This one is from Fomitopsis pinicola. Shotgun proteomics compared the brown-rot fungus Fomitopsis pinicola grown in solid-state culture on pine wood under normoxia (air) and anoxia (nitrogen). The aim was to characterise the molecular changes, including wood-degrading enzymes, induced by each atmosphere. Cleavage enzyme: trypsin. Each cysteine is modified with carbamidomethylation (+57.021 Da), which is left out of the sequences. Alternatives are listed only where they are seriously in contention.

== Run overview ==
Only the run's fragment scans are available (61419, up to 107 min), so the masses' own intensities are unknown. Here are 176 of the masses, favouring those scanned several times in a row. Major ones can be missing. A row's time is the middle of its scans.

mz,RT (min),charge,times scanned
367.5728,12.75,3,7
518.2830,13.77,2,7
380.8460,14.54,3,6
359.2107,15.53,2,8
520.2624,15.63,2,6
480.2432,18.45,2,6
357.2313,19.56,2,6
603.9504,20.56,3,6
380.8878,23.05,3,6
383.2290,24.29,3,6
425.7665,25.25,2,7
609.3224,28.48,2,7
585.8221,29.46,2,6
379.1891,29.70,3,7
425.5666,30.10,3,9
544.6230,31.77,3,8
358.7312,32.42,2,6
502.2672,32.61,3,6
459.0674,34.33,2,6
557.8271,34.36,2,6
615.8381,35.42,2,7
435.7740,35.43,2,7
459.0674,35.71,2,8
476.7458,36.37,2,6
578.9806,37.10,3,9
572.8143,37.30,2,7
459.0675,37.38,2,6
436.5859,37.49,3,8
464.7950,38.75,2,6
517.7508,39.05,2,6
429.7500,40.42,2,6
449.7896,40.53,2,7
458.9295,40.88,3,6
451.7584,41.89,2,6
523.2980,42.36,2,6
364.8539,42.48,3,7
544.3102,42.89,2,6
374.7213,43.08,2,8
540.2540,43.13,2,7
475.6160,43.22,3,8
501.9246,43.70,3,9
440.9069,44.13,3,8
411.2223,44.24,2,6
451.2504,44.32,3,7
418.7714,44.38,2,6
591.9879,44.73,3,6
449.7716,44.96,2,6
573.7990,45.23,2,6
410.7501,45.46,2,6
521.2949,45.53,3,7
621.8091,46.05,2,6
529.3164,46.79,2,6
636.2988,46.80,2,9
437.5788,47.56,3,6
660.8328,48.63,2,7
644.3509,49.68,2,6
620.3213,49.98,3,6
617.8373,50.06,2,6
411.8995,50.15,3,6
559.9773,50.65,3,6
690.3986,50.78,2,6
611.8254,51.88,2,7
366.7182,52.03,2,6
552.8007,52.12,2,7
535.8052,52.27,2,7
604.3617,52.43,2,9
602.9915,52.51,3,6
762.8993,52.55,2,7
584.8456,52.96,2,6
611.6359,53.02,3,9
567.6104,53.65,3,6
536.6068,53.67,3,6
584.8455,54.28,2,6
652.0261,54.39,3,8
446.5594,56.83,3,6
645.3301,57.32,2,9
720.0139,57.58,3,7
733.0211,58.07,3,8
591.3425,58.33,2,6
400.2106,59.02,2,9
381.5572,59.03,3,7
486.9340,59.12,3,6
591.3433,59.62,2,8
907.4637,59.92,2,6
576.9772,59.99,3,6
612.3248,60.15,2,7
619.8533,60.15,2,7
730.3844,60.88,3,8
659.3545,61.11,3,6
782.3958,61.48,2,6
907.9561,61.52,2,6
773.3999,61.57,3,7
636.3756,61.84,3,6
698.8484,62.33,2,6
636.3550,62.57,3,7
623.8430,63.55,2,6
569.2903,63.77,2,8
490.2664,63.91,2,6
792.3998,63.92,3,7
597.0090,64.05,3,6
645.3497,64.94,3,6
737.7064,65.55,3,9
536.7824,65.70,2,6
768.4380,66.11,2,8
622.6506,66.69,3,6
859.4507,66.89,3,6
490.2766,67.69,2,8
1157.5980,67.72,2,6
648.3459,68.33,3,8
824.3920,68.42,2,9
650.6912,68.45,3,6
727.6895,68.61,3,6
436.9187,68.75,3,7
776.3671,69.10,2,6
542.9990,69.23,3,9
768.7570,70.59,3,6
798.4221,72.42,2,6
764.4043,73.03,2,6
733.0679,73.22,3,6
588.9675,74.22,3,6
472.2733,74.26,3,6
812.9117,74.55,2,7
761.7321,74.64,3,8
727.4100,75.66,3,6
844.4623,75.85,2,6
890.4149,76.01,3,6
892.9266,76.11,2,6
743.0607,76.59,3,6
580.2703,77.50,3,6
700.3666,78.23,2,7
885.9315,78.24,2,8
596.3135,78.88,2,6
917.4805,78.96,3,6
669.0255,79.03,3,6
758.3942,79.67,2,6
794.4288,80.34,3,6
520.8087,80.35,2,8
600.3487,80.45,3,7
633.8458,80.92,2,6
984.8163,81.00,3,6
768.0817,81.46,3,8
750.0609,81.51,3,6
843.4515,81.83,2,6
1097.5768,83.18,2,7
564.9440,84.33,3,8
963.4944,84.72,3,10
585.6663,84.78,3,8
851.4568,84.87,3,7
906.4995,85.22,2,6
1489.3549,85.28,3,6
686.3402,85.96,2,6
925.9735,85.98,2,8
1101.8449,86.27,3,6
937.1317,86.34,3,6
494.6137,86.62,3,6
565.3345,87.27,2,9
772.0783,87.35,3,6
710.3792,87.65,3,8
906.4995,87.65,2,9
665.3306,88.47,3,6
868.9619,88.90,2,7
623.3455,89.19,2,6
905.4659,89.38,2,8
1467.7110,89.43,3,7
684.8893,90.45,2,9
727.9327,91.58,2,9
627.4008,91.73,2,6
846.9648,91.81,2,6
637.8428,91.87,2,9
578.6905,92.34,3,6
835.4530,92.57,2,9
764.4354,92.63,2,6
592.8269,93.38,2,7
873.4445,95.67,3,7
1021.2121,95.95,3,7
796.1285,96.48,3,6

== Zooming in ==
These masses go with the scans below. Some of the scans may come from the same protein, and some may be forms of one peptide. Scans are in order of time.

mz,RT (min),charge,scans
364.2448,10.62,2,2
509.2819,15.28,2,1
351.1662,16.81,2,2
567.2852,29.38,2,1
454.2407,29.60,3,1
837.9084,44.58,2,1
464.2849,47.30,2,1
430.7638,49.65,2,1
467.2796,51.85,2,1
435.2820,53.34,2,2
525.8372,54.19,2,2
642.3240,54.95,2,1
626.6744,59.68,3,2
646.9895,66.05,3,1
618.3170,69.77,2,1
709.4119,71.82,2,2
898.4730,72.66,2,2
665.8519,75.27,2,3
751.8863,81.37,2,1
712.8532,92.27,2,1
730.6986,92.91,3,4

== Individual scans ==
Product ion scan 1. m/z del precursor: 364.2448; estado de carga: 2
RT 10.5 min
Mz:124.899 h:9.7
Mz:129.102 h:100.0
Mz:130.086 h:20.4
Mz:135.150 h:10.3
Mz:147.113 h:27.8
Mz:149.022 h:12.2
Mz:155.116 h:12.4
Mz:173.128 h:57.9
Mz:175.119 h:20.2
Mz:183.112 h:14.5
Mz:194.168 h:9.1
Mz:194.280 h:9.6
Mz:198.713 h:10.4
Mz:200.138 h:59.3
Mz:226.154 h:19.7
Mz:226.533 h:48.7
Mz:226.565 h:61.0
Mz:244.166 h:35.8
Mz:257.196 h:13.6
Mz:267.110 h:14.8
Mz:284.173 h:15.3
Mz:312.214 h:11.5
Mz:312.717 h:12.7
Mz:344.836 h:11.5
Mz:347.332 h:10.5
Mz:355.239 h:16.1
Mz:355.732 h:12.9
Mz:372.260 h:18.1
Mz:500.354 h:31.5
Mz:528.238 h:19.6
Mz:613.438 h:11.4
Annotation: no assignments
Sequence: unassigned

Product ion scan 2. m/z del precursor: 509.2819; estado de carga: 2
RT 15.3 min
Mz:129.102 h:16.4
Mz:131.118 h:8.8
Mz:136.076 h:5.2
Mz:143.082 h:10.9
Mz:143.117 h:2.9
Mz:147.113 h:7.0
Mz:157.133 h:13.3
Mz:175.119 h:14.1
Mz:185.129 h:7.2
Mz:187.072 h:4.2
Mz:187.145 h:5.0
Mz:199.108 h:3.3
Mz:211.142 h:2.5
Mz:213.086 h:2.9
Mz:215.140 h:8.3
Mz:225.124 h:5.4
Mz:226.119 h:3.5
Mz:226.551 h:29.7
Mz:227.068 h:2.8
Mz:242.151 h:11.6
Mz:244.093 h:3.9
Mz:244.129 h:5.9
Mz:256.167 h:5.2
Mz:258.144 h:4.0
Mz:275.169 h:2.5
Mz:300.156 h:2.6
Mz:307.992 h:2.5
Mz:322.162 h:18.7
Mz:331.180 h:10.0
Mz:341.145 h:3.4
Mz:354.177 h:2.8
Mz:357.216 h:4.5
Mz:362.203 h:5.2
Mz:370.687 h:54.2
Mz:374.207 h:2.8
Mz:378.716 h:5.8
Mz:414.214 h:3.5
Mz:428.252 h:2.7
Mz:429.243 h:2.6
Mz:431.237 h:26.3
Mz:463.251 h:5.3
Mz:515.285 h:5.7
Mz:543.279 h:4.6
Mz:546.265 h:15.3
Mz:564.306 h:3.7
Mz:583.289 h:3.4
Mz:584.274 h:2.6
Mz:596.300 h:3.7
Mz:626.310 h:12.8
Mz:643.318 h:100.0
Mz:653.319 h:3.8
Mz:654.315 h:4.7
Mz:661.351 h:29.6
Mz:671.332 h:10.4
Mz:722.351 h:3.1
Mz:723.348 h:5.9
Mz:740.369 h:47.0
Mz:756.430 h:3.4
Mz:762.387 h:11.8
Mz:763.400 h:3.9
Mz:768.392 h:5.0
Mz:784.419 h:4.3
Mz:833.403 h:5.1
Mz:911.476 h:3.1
Annotation: y1-18 (129.102); b2 (143.082); y1 (147.113); b3 (256.167); y2-17 (258.144); y2 (275.169); y6(2+) (331.180); b4 (357.216); y3 (362.203); y8-18(2+) (429.243); y4 (463.251); y5 (564.306); y6 (661.351)
Sequence: AALTPTTSQK - 0.99
Source protein: Saccharopine dehydrogenase [NAD(+), L-lysine-forming] (FOMPIDRAFT_1021910, S8G1M1, Fomitopsis schrenkii)

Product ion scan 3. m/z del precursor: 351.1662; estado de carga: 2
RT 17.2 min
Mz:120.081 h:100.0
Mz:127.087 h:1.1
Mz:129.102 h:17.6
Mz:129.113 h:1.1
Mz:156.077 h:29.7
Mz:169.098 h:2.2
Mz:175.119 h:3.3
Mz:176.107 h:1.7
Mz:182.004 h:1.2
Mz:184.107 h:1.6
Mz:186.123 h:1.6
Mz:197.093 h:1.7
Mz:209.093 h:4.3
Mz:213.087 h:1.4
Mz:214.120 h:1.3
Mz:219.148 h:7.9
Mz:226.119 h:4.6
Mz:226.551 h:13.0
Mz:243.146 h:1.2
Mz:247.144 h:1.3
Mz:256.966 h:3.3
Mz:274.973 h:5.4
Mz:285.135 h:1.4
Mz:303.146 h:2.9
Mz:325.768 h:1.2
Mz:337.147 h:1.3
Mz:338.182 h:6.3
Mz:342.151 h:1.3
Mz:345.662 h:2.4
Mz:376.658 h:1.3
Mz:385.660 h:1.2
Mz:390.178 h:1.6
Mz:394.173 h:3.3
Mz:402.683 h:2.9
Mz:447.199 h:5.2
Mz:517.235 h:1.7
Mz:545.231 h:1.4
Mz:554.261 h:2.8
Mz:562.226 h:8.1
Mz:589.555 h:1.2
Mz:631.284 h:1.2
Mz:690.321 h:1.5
Annotation: no assignments
Sequence: unidentified

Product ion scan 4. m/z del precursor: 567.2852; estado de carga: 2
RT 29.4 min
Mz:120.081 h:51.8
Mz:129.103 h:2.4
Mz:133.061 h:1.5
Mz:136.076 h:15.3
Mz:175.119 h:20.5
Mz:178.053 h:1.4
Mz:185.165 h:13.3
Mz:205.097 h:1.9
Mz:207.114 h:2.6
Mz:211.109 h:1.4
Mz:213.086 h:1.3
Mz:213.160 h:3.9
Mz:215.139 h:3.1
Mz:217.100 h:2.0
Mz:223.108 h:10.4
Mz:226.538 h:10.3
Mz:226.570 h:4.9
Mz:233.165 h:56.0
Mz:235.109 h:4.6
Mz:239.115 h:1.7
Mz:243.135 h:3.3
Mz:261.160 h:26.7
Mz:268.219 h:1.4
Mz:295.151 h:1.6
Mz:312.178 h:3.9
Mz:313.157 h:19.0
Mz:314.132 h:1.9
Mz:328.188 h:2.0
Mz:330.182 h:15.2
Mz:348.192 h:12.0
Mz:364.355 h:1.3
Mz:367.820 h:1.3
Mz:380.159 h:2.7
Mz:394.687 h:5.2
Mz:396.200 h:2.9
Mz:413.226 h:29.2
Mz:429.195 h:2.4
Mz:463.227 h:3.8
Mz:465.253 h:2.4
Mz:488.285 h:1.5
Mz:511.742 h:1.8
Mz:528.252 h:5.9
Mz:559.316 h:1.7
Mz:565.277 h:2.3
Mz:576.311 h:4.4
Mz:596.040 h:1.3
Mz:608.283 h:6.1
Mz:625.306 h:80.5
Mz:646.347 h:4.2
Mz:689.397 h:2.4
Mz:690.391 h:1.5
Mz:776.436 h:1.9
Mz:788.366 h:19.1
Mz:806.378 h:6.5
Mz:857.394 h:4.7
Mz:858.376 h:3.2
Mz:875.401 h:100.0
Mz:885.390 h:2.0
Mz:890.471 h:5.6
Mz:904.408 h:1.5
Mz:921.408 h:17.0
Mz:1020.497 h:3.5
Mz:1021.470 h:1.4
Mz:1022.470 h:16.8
Annotation: y1 (175.119); a2 (185.165); b2 (213.160); b3 (328.188); y7-18(2+) (394.687); y4 (488.285); y5 (559.316); y6 (646.347); y7-18 (788.366); y7 (806.378); y8 (921.408); y9 (1020.497)
Sequence: LVDCSAVVDR - 0.99
Source protein: Uncharacterized protein (FOMPIDRAFT_1027415, S8G4S6, Fomitopsis schrenkii)

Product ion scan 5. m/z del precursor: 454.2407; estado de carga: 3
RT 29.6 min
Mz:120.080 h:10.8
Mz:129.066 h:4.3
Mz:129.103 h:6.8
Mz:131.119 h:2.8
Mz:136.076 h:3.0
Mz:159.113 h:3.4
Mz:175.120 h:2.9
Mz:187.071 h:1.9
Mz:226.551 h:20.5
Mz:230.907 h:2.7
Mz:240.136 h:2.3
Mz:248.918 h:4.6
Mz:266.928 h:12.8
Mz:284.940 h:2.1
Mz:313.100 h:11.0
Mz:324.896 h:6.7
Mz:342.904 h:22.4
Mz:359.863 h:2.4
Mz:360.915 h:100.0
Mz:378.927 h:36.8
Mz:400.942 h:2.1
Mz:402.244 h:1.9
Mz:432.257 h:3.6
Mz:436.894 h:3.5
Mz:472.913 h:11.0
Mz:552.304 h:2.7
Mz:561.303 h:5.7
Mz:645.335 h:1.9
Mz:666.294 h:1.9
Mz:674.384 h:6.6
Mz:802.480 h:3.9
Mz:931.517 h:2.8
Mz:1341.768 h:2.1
Annotation: b2 (129.066); y1 (175.120); y4 (432.257); y10(2+) (552.304); y5 (561.303); y12(2+) (645.335); y6 (674.384); y7 (802.480); y8 (931.517)
Sequence: AGETAEKLESLGR - 0.90
Source protein: Uncharacterized protein (FOMPIDRAFT_1027415, S8G4S6, Fomitopsis schrenkii)

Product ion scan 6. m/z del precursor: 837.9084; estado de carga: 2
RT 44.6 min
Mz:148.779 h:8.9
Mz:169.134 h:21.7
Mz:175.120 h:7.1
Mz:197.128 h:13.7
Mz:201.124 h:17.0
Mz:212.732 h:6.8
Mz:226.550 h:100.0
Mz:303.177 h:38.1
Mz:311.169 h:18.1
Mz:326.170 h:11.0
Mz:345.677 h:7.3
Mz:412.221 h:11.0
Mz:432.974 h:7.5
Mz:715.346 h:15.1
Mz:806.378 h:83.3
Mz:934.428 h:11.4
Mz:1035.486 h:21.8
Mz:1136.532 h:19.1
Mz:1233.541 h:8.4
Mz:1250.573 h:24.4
Annotation: int(PV-28) (169.134); y1 (175.120); int(PV) (197.128); a2 (201.124); y2 (303.177); int(PVN) (311.169); b3 (326.170); int(PVNT) (412.221); y13-17(2+) (715.346); y7 (806.378); y8 (934.428); y9 (1035.486); y10 (1136.532); y11-17 (1233.541); y11 (1250.573)
Sequence: DLPVNTTQPGAYDQR - 0.99
Source protein: Uncharacterized protein (FOMPIDRAFT_1027415, S8G4S6, Fomitopsis schrenkii)

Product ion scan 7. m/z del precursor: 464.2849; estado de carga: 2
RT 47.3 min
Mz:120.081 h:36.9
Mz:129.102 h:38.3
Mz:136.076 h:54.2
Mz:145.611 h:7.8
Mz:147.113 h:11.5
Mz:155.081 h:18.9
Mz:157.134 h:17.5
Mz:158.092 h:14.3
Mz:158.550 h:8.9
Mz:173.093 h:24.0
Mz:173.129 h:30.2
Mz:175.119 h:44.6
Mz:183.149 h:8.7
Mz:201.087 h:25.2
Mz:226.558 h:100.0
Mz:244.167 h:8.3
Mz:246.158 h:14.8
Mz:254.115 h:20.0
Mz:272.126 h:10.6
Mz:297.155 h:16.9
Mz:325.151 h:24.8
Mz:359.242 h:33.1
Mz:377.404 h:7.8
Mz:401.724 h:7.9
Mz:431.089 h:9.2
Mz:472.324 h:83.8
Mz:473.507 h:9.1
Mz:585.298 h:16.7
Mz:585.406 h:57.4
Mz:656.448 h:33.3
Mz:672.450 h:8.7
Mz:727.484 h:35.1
Annotation: y1-17 (158.092); a2 (173.093); y1 (175.119); b2 (201.087); y2 (246.158); b3-18 (254.115); b3 (272.126); b4-18 (325.151); y3 (359.242); y4 (472.324); y5 (585.406); y6 (656.448); y7 (727.484)
Sequence: EAAAILLAR - 0.99
Source protein: Uncharacterized protein (FOMPIDRAFT_1027415, S8G4S6, Fomitopsis schrenkii)

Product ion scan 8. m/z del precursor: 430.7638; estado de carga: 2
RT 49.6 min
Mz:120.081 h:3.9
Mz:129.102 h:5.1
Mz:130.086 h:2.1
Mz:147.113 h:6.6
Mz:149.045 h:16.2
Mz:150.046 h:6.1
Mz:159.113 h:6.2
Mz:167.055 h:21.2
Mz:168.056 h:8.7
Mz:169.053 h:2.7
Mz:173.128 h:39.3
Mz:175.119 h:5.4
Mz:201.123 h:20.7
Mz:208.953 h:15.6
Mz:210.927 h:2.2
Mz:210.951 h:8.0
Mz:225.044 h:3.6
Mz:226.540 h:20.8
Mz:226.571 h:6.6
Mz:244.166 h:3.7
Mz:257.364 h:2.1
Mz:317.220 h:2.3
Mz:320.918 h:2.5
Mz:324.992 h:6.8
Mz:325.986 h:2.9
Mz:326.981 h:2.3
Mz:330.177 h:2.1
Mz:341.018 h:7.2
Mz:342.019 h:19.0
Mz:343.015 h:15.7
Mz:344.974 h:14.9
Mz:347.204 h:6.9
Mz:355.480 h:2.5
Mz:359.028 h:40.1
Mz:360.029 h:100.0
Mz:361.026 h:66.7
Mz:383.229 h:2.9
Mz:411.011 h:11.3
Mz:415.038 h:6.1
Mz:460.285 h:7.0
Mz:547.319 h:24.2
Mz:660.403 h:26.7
Annotation: a2 (173.128); y1 (175.119); b2 (201.123); y3-17 (330.177); y3 (347.204); b4-18 (383.229); y4 (460.285); y5 (547.319); y6 (660.403)
Sequence: SLLSIATR - 0.90
Source protein: Uncharacterized protein (FOMPIDRAFT_1027415, S8G4S6, Fomitopsis schrenkii)

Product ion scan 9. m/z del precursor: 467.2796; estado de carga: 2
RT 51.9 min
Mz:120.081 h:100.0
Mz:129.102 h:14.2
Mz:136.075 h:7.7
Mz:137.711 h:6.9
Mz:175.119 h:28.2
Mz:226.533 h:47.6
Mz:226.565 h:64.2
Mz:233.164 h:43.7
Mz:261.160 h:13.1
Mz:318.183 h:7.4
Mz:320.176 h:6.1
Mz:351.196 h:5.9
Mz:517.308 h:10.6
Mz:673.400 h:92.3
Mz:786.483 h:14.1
Annotation: immonium F (120.081); y1 (175.119); a2 (233.164); b2 (261.160); b3 (318.183); y4 (517.308); y6 (673.400); y7 (786.483)
Sequence: FLGVQTLR - 0.99
Source protein: Zn-dependent exopeptidase (FOMPIDRAFT_1132669, S8DVZ8, Fomitopsis schrenkii)

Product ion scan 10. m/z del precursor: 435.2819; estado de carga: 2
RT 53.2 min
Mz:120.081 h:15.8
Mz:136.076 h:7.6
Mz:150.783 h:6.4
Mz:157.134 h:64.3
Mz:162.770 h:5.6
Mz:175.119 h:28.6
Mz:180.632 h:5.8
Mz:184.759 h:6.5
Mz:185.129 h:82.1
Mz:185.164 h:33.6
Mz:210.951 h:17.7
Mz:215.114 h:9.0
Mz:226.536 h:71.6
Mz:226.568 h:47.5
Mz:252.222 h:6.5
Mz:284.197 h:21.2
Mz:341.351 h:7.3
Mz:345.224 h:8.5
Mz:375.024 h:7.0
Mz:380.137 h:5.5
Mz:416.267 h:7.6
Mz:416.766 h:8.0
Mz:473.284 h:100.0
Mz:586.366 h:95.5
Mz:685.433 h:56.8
Annotation: a2 (157.134); y1 (175.119); b2 (185.129); y2-17 (215.114); b3 (284.197); y3 (345.224); y4 (416.267); y5 (473.284); y6 (586.366); y7 (685.433)
Sequence: ALVIGALGR - 0.99
Source protein: Saccharopine dehydrogenase [NAD(+), L-lysine-forming] (FOMPIDRAFT_1021910, S8G1M1, Fomitopsis schrenkii)

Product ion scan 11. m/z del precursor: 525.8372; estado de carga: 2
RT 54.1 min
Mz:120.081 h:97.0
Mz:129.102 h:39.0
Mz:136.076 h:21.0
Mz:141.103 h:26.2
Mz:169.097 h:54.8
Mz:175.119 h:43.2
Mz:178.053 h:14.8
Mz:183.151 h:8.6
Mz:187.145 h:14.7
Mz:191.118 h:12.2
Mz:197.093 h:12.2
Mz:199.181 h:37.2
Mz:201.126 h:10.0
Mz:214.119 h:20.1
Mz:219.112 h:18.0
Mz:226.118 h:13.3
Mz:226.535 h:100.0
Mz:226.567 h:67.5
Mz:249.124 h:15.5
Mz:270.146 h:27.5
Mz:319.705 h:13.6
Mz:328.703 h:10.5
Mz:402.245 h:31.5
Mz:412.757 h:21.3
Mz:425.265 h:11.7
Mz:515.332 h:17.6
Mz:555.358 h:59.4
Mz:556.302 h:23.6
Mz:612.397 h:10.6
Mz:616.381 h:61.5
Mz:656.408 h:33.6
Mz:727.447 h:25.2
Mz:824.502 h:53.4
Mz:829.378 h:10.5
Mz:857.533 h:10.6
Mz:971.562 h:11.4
Annotation: y1 (175.119); a2 (199.181); int(PAT) (270.146); y6-18(2+) (319.705); y6(2+) (328.703); y8(2+) (412.757); y5 (555.358); y6 (656.408); y7 (727.447); y8 (824.502)
Sequence: LLPATPLVAR - 0.90
Source protein: Uncharacterized protein (FOMPIDRAFT_1027415, S8G4S6, Fomitopsis schrenkii)
Probable second peptide in the scan: VNFDKNQITLGGLR, charge 3, m/z 525.63; its peaks: b2 (214.119); y4 (402.245); y5 (515.332); y6 (616.381); y9 (971.562)

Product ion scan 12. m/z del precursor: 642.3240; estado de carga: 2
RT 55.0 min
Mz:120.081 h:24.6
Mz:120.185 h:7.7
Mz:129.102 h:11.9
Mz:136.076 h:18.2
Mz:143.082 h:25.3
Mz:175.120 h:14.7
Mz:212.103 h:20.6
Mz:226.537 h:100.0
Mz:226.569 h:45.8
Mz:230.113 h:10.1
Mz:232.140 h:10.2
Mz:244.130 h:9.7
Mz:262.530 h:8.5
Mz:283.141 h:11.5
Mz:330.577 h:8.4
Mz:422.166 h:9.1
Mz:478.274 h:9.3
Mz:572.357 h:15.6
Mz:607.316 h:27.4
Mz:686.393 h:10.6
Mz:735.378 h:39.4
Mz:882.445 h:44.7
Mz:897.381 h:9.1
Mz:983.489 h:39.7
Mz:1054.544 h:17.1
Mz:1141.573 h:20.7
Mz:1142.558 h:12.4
Annotation: immonium F (120.081); b2 (143.082); y1 (175.120); b3-18 (212.103); b3 (230.113); y2 (232.140); b4-18 (283.141); y4 (478.274); y5 (607.316); y6 (735.378); y7 (882.445); y8 (983.489); y9 (1054.544); y10 (1141.573)
Sequence: AASATFQEFVGR - 0.99
Source protein: Uncharacterized protein (FOMPIDRAFT_1027415, S8G4S6, Fomitopsis schrenkii)

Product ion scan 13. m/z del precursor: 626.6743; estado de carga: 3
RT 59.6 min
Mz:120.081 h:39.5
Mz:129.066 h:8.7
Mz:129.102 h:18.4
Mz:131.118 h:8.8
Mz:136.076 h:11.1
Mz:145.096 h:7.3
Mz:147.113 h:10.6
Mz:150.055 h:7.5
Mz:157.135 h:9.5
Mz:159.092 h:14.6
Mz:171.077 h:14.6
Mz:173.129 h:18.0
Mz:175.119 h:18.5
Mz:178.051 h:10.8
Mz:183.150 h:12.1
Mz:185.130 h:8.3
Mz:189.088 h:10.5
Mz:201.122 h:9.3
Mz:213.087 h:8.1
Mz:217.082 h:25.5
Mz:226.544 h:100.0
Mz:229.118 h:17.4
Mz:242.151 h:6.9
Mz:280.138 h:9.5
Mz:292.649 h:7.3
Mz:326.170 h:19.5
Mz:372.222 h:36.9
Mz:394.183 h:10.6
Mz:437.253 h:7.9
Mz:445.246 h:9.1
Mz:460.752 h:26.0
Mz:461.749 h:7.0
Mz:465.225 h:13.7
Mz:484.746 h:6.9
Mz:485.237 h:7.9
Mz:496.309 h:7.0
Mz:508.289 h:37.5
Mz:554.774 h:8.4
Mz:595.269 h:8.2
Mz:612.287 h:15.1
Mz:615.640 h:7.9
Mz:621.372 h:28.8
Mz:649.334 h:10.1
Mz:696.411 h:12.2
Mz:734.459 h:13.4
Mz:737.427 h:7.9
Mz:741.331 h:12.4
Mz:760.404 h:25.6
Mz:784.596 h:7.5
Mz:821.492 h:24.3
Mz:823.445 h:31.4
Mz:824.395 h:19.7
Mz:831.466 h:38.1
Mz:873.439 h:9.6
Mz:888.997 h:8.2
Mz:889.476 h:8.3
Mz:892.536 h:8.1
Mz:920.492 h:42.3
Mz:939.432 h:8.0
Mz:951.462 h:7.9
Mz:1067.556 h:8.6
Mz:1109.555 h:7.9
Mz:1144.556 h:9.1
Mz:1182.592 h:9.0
Annotation: immonium Y (136.076); y1 (175.119); a2 (189.088); b2 (217.082); y3 (437.253); b9-18(2+) (484.746); b9-17(2+) (485.237); y4 (508.289); y5 (621.372); y6 (734.459); y13(2+) (737.427); y7 (821.492); y15(2+) (831.466); y16(2+) (888.997); y8 (892.536); b11 (1144.556)
Sequence: TDSTQRPVTASLIAYVR - 0.99
Source protein: Uncharacterized protein (FOMPIDRAFT_1027415, S8G4S6, Fomitopsis schrenkii)

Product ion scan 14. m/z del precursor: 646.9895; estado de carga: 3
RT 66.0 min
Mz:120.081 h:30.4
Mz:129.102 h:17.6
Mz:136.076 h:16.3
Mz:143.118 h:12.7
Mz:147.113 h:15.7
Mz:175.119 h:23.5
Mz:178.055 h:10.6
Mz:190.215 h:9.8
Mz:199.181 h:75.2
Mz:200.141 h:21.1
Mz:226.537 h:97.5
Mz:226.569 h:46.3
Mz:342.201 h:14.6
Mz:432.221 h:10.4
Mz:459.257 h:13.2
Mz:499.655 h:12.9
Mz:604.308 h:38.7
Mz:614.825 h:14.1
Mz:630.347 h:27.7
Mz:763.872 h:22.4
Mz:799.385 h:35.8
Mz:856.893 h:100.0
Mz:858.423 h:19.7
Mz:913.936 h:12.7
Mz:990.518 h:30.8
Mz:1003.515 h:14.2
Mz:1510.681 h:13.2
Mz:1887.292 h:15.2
Annotation: immonium F (120.081); immonium Y (136.076); y1 (175.119); a2 (199.181); b3 (342.201); y3 (432.221); y9(2+) (604.308); y12(2+) (763.872); y13(2+) (799.385); y14(2+) (856.893)
Sequence: LIDAGFDIYVERDEQR - 0.90
Source protein: Saccharopine dehydrogenase [NAD(+), L-lysine-forming] (FOMPIDRAFT_1021910, S8G1M1, Fomitopsis schrenkii)

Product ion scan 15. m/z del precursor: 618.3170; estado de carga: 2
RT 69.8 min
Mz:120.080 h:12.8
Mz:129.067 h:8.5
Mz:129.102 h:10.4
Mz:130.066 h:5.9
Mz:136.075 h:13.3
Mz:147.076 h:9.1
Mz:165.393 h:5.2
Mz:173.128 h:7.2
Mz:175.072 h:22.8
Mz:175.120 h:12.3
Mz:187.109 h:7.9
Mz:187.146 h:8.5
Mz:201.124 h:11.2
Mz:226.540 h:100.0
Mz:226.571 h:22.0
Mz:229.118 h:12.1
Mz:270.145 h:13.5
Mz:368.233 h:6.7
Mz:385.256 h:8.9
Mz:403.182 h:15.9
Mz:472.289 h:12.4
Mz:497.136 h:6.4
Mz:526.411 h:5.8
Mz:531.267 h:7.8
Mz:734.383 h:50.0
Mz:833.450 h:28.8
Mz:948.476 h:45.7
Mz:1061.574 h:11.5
Annotation: immonium F (120.080); a2 (147.076); int(SL-28) (173.128); b2 (175.072); y1 (175.120); int(SL) (201.124); int(LD) (229.118); b3-18 (270.145); y3-17 (368.233); y3 (385.256); b4 (403.182); y4 (472.289); y6 (734.383); y7 (833.450); y8 (948.476); y9 (1061.574)
Sequence: SSLDVDFSPLR - 0.99
Source protein: Zn-dependent exopeptidase (FOMPIDRAFT_1132669, S8DVZ8, Fomitopsis schrenkii)

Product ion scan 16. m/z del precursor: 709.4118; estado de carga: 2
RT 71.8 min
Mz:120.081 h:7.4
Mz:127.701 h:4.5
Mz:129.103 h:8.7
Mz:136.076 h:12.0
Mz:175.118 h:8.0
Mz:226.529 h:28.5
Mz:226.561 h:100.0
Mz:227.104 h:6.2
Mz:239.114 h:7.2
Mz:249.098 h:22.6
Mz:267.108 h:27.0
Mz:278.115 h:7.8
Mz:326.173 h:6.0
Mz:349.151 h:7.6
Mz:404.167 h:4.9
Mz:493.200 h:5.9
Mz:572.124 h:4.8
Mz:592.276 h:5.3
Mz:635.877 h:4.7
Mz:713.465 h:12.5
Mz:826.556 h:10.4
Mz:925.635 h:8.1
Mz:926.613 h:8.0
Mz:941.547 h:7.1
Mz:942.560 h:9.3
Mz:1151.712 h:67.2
Annotation: y1 (175.118); int(PE) (227.104); a2 (239.114); b2-18 (249.098); b2 (267.108); int(PEV) (326.173); b4 (493.200); b5 (592.276); y12-18(2+) (635.877); y7 (713.465); y8 (826.556); y9 (925.635); y11 (1151.712)
Sequence: (+42.01)-SHPEVLGVVVLAR - 0.90
Source protein: Phosphoglycerate mutase-like protein (FOMPIDRAFT_1133438, S8DQI7, Fomitopsis schrenkii)

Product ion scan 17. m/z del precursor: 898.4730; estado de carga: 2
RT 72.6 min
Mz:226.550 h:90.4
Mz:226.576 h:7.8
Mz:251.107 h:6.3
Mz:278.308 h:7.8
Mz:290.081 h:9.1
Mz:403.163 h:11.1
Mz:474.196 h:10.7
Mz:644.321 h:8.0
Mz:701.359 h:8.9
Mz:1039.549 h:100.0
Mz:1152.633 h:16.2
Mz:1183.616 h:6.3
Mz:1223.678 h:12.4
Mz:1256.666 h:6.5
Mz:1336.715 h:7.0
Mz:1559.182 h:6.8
Annotation: int(CE) (290.081); int(CEL) (403.163); y7 (701.359); y10 (1039.549); y11 (1152.633); y12 (1223.678)
Sequence: AVCELALPQLGPETAAR - 0.90
Source protein: Uncharacterized protein (FOMPIDRAFT_1027415, S8G4S6, Fomitopsis schrenkii)

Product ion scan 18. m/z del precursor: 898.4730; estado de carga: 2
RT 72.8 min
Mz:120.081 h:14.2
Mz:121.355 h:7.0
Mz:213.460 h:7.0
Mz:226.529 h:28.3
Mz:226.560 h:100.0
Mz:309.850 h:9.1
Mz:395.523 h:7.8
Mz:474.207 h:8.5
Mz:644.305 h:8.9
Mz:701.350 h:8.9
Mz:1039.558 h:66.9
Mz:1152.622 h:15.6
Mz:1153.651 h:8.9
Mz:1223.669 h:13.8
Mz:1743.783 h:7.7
Same precursor as scan 17 and at about the same time. Shared peaks include that scan's y7, y10 and y12.
Annotation: b6 (644.305); y7 (701.350); y10 (1039.558); b11 (1152.622); y12 (1223.669)
Sequence: AVCELALPQLGPETAAR - 0.90
Source protein: Uncharacterized protein (FOMPIDRAFT_1027415, S8G4S6, Fomitopsis schrenkii)

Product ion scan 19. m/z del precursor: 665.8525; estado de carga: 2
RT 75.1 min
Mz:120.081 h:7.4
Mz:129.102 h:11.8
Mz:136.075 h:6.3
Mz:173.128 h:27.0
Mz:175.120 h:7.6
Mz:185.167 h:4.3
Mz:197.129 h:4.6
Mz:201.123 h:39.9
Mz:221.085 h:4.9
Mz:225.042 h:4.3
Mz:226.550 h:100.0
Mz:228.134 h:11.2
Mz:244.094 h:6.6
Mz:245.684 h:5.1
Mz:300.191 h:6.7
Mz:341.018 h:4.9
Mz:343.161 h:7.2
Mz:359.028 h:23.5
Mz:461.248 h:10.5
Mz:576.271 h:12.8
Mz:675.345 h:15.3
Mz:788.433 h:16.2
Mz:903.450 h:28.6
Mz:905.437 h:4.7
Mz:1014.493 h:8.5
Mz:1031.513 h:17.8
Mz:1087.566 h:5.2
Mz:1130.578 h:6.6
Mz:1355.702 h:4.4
Annotation: a2 (173.128); y1 (175.120); b2 (201.123); int(VQ) (228.134); int(QD) (244.094); b3 (300.191); int(VQD) (343.161); y4 (461.248); y5 (576.271); y6 (675.345); y7 (788.433); y8 (903.450); y9-17 (1014.493); y9 (1031.513); y10 (1130.578)
Sequence: SLVQDLVDQASR - 0.99
Source protein: Uncharacterized protein (FOMPIDRAFT_1027415, S8G4S6, Fomitopsis schrenkii)

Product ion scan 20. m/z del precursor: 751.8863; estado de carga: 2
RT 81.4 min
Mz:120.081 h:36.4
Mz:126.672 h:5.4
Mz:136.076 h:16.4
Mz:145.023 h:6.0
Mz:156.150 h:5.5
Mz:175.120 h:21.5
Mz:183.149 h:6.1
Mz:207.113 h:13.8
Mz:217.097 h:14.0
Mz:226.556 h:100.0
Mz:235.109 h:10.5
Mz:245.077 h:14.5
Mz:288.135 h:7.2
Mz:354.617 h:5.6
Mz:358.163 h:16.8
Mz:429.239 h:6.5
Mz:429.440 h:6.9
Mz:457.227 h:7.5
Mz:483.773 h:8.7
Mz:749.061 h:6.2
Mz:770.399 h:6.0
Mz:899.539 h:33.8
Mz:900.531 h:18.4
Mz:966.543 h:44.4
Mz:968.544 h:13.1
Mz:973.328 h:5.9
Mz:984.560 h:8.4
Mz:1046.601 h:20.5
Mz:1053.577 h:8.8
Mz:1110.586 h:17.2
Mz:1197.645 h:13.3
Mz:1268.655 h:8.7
Annotation: immonium F (120.081); immonium Y (136.076); y1 (175.120); a2 (207.113); b2-18 (217.097); b2 (235.109); b3-18 (288.135); y8(2+) (483.773); y8 (966.543); y9 (1053.577); y10 (1110.586); y11 (1197.645); y12 (1268.655)
Sequence: FSASGSPSLAYFLR - 0.90
Source protein: Zn-dependent exopeptidase (FOMPIDRAFT_1132669, S8DVZ8, Fomitopsis schrenkii)

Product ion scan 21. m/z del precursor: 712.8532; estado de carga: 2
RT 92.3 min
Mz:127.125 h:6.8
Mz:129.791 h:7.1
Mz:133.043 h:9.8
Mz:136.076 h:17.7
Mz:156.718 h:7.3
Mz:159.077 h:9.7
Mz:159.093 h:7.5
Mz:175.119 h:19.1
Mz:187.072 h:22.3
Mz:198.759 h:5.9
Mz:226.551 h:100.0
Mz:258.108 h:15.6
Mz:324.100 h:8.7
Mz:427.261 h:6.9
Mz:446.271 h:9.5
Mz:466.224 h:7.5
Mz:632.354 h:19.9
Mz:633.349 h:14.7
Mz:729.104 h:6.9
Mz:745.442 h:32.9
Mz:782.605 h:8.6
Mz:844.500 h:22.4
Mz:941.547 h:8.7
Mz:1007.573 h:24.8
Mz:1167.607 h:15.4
Annotation: immonium C(cam) (133.043); immonium Y (136.076); a2 (159.077); immonium W (159.093); y1 (175.119); b2 (187.072); b3 (258.108); int(CY) (324.100); y4 (446.271); y5 (632.354); y6 (745.442); y7 (844.500); y8 (1007.573); y9 (1167.607)
Sequence: DAACYVLWSLAR - 0.99
Source protein: Uncharacterized protein (FOMPIDRAFT_1027415, S8G4S6, Fomitopsis schrenkii)

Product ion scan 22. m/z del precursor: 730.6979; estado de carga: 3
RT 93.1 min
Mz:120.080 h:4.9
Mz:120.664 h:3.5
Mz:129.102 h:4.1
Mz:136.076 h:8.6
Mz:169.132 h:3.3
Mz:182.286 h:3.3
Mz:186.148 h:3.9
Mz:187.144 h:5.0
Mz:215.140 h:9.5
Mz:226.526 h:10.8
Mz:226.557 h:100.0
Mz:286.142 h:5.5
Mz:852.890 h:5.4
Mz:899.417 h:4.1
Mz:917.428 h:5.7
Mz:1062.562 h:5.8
Annotation: immonium F (120.080); y1-18 (129.102); immonium Y (136.076); b15(2+) (852.890); b16(2+) (917.428)
Sequence: KTMDSFFDGLAEKYAELPK - 0.40
Source protein: DnaJ-domain-containing protein (DAEQUDRAFT_745397, A0A165Q3Y6, Daedalea quercina), if the peptide is right

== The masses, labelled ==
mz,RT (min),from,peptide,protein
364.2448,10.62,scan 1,unknown,-
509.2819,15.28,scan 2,AALTPTTSQK,"Saccharopine dehydrogenase [NAD(+), L-lysine-forming] (S8G1M1)"
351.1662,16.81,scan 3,unknown,-
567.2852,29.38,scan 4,LVDCSAVVDR,Uncharacterized protein (S8G4S6)
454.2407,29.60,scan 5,AGETAEKLESLGR,Uncharacterized protein (S8G4S6)
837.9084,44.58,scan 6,DLPVNTTQPGAYDQR,Uncharacterized protein (S8G4S6)
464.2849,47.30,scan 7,EAAAILLAR,Uncharacterized protein (S8G4S6)
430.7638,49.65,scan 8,SLLSIATR,Uncharacterized protein (S8G4S6)
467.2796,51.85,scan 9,FLGVQTLR,Zn-dependent exopeptidase (S8DVZ8)
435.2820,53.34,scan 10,ALVIGALGR,"Saccharopine dehydrogenase [NAD(+), L-lysine-forming] (S8G1M1)"
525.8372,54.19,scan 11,LLPATPLVAR,Uncharacterized protein (S8G4S6)
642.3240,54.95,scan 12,AASATFQEFVGR,Uncharacterized protein (S8G4S6)
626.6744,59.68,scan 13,TDSTQRPVTASLIAYVR,Uncharacterized protein (S8G4S6)
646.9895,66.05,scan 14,LIDAGFDIYVERDEQR,"Saccharopine dehydrogenase [NAD(+), L-lysine-forming] (S8G1M1)"
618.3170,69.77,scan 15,SSLDVDFSPLR,Zn-dependent exopeptidase (S8DVZ8)
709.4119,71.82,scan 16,(+42.01)-SHPEVLGVVVLAR,Phosphoglycerate mutase-like protein (S8DQI7)
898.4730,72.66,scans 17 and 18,AVCELALPQLGPETAAR,Uncharacterized protein (S8G4S6)
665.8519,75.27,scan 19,SLVQDLVDQASR,Uncharacterized protein (S8G4S6)
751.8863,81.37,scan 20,FSASGSPSLAYFLR,Zn-dependent exopeptidase (S8DVZ8)
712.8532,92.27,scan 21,DAACYVLWSLAR,Uncharacterized protein (S8G4S6)
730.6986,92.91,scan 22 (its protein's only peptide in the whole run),KTMDSFFDGLAEKYAELPK (only a guess),"DnaJ-domain-containing protein (A0A165Q3Y6), if the peptide is right (rests on one peptide)"

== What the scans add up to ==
- Scans 2, 10 and 14: 3 peptides of Saccharopine dehydrogenase [NAD(+), L-lysine-forming] (FOMPIDRAFT_1021910, S8G1M1, Fomitopsis schrenkii). These scans cover residues 19-44 and 188-196 of its 369 residues.
- Scans 4, 5, 6, 7, 8, 11, 12, 13, 17, 18, 19 and 21: 11 peptides of Uncharacterized protein (FOMPIDRAFT_1027415, S8G4S6, Fomitopsis schrenkii). These scans cover residues 180-192, 203-211, 302-311, 458-469, 502-513, 582-598, 715-724, 967-1010 and 1049-1056 of its 1157 residues.
- Scans 9, 15 and 20: 3 peptides of Zn-dependent exopeptidase (FOMPIDRAFT_1132669, S8DVZ8, Fomitopsis schrenkii). These scans cover residues 514-527, 646-653 and 685-695 of its 920 residues.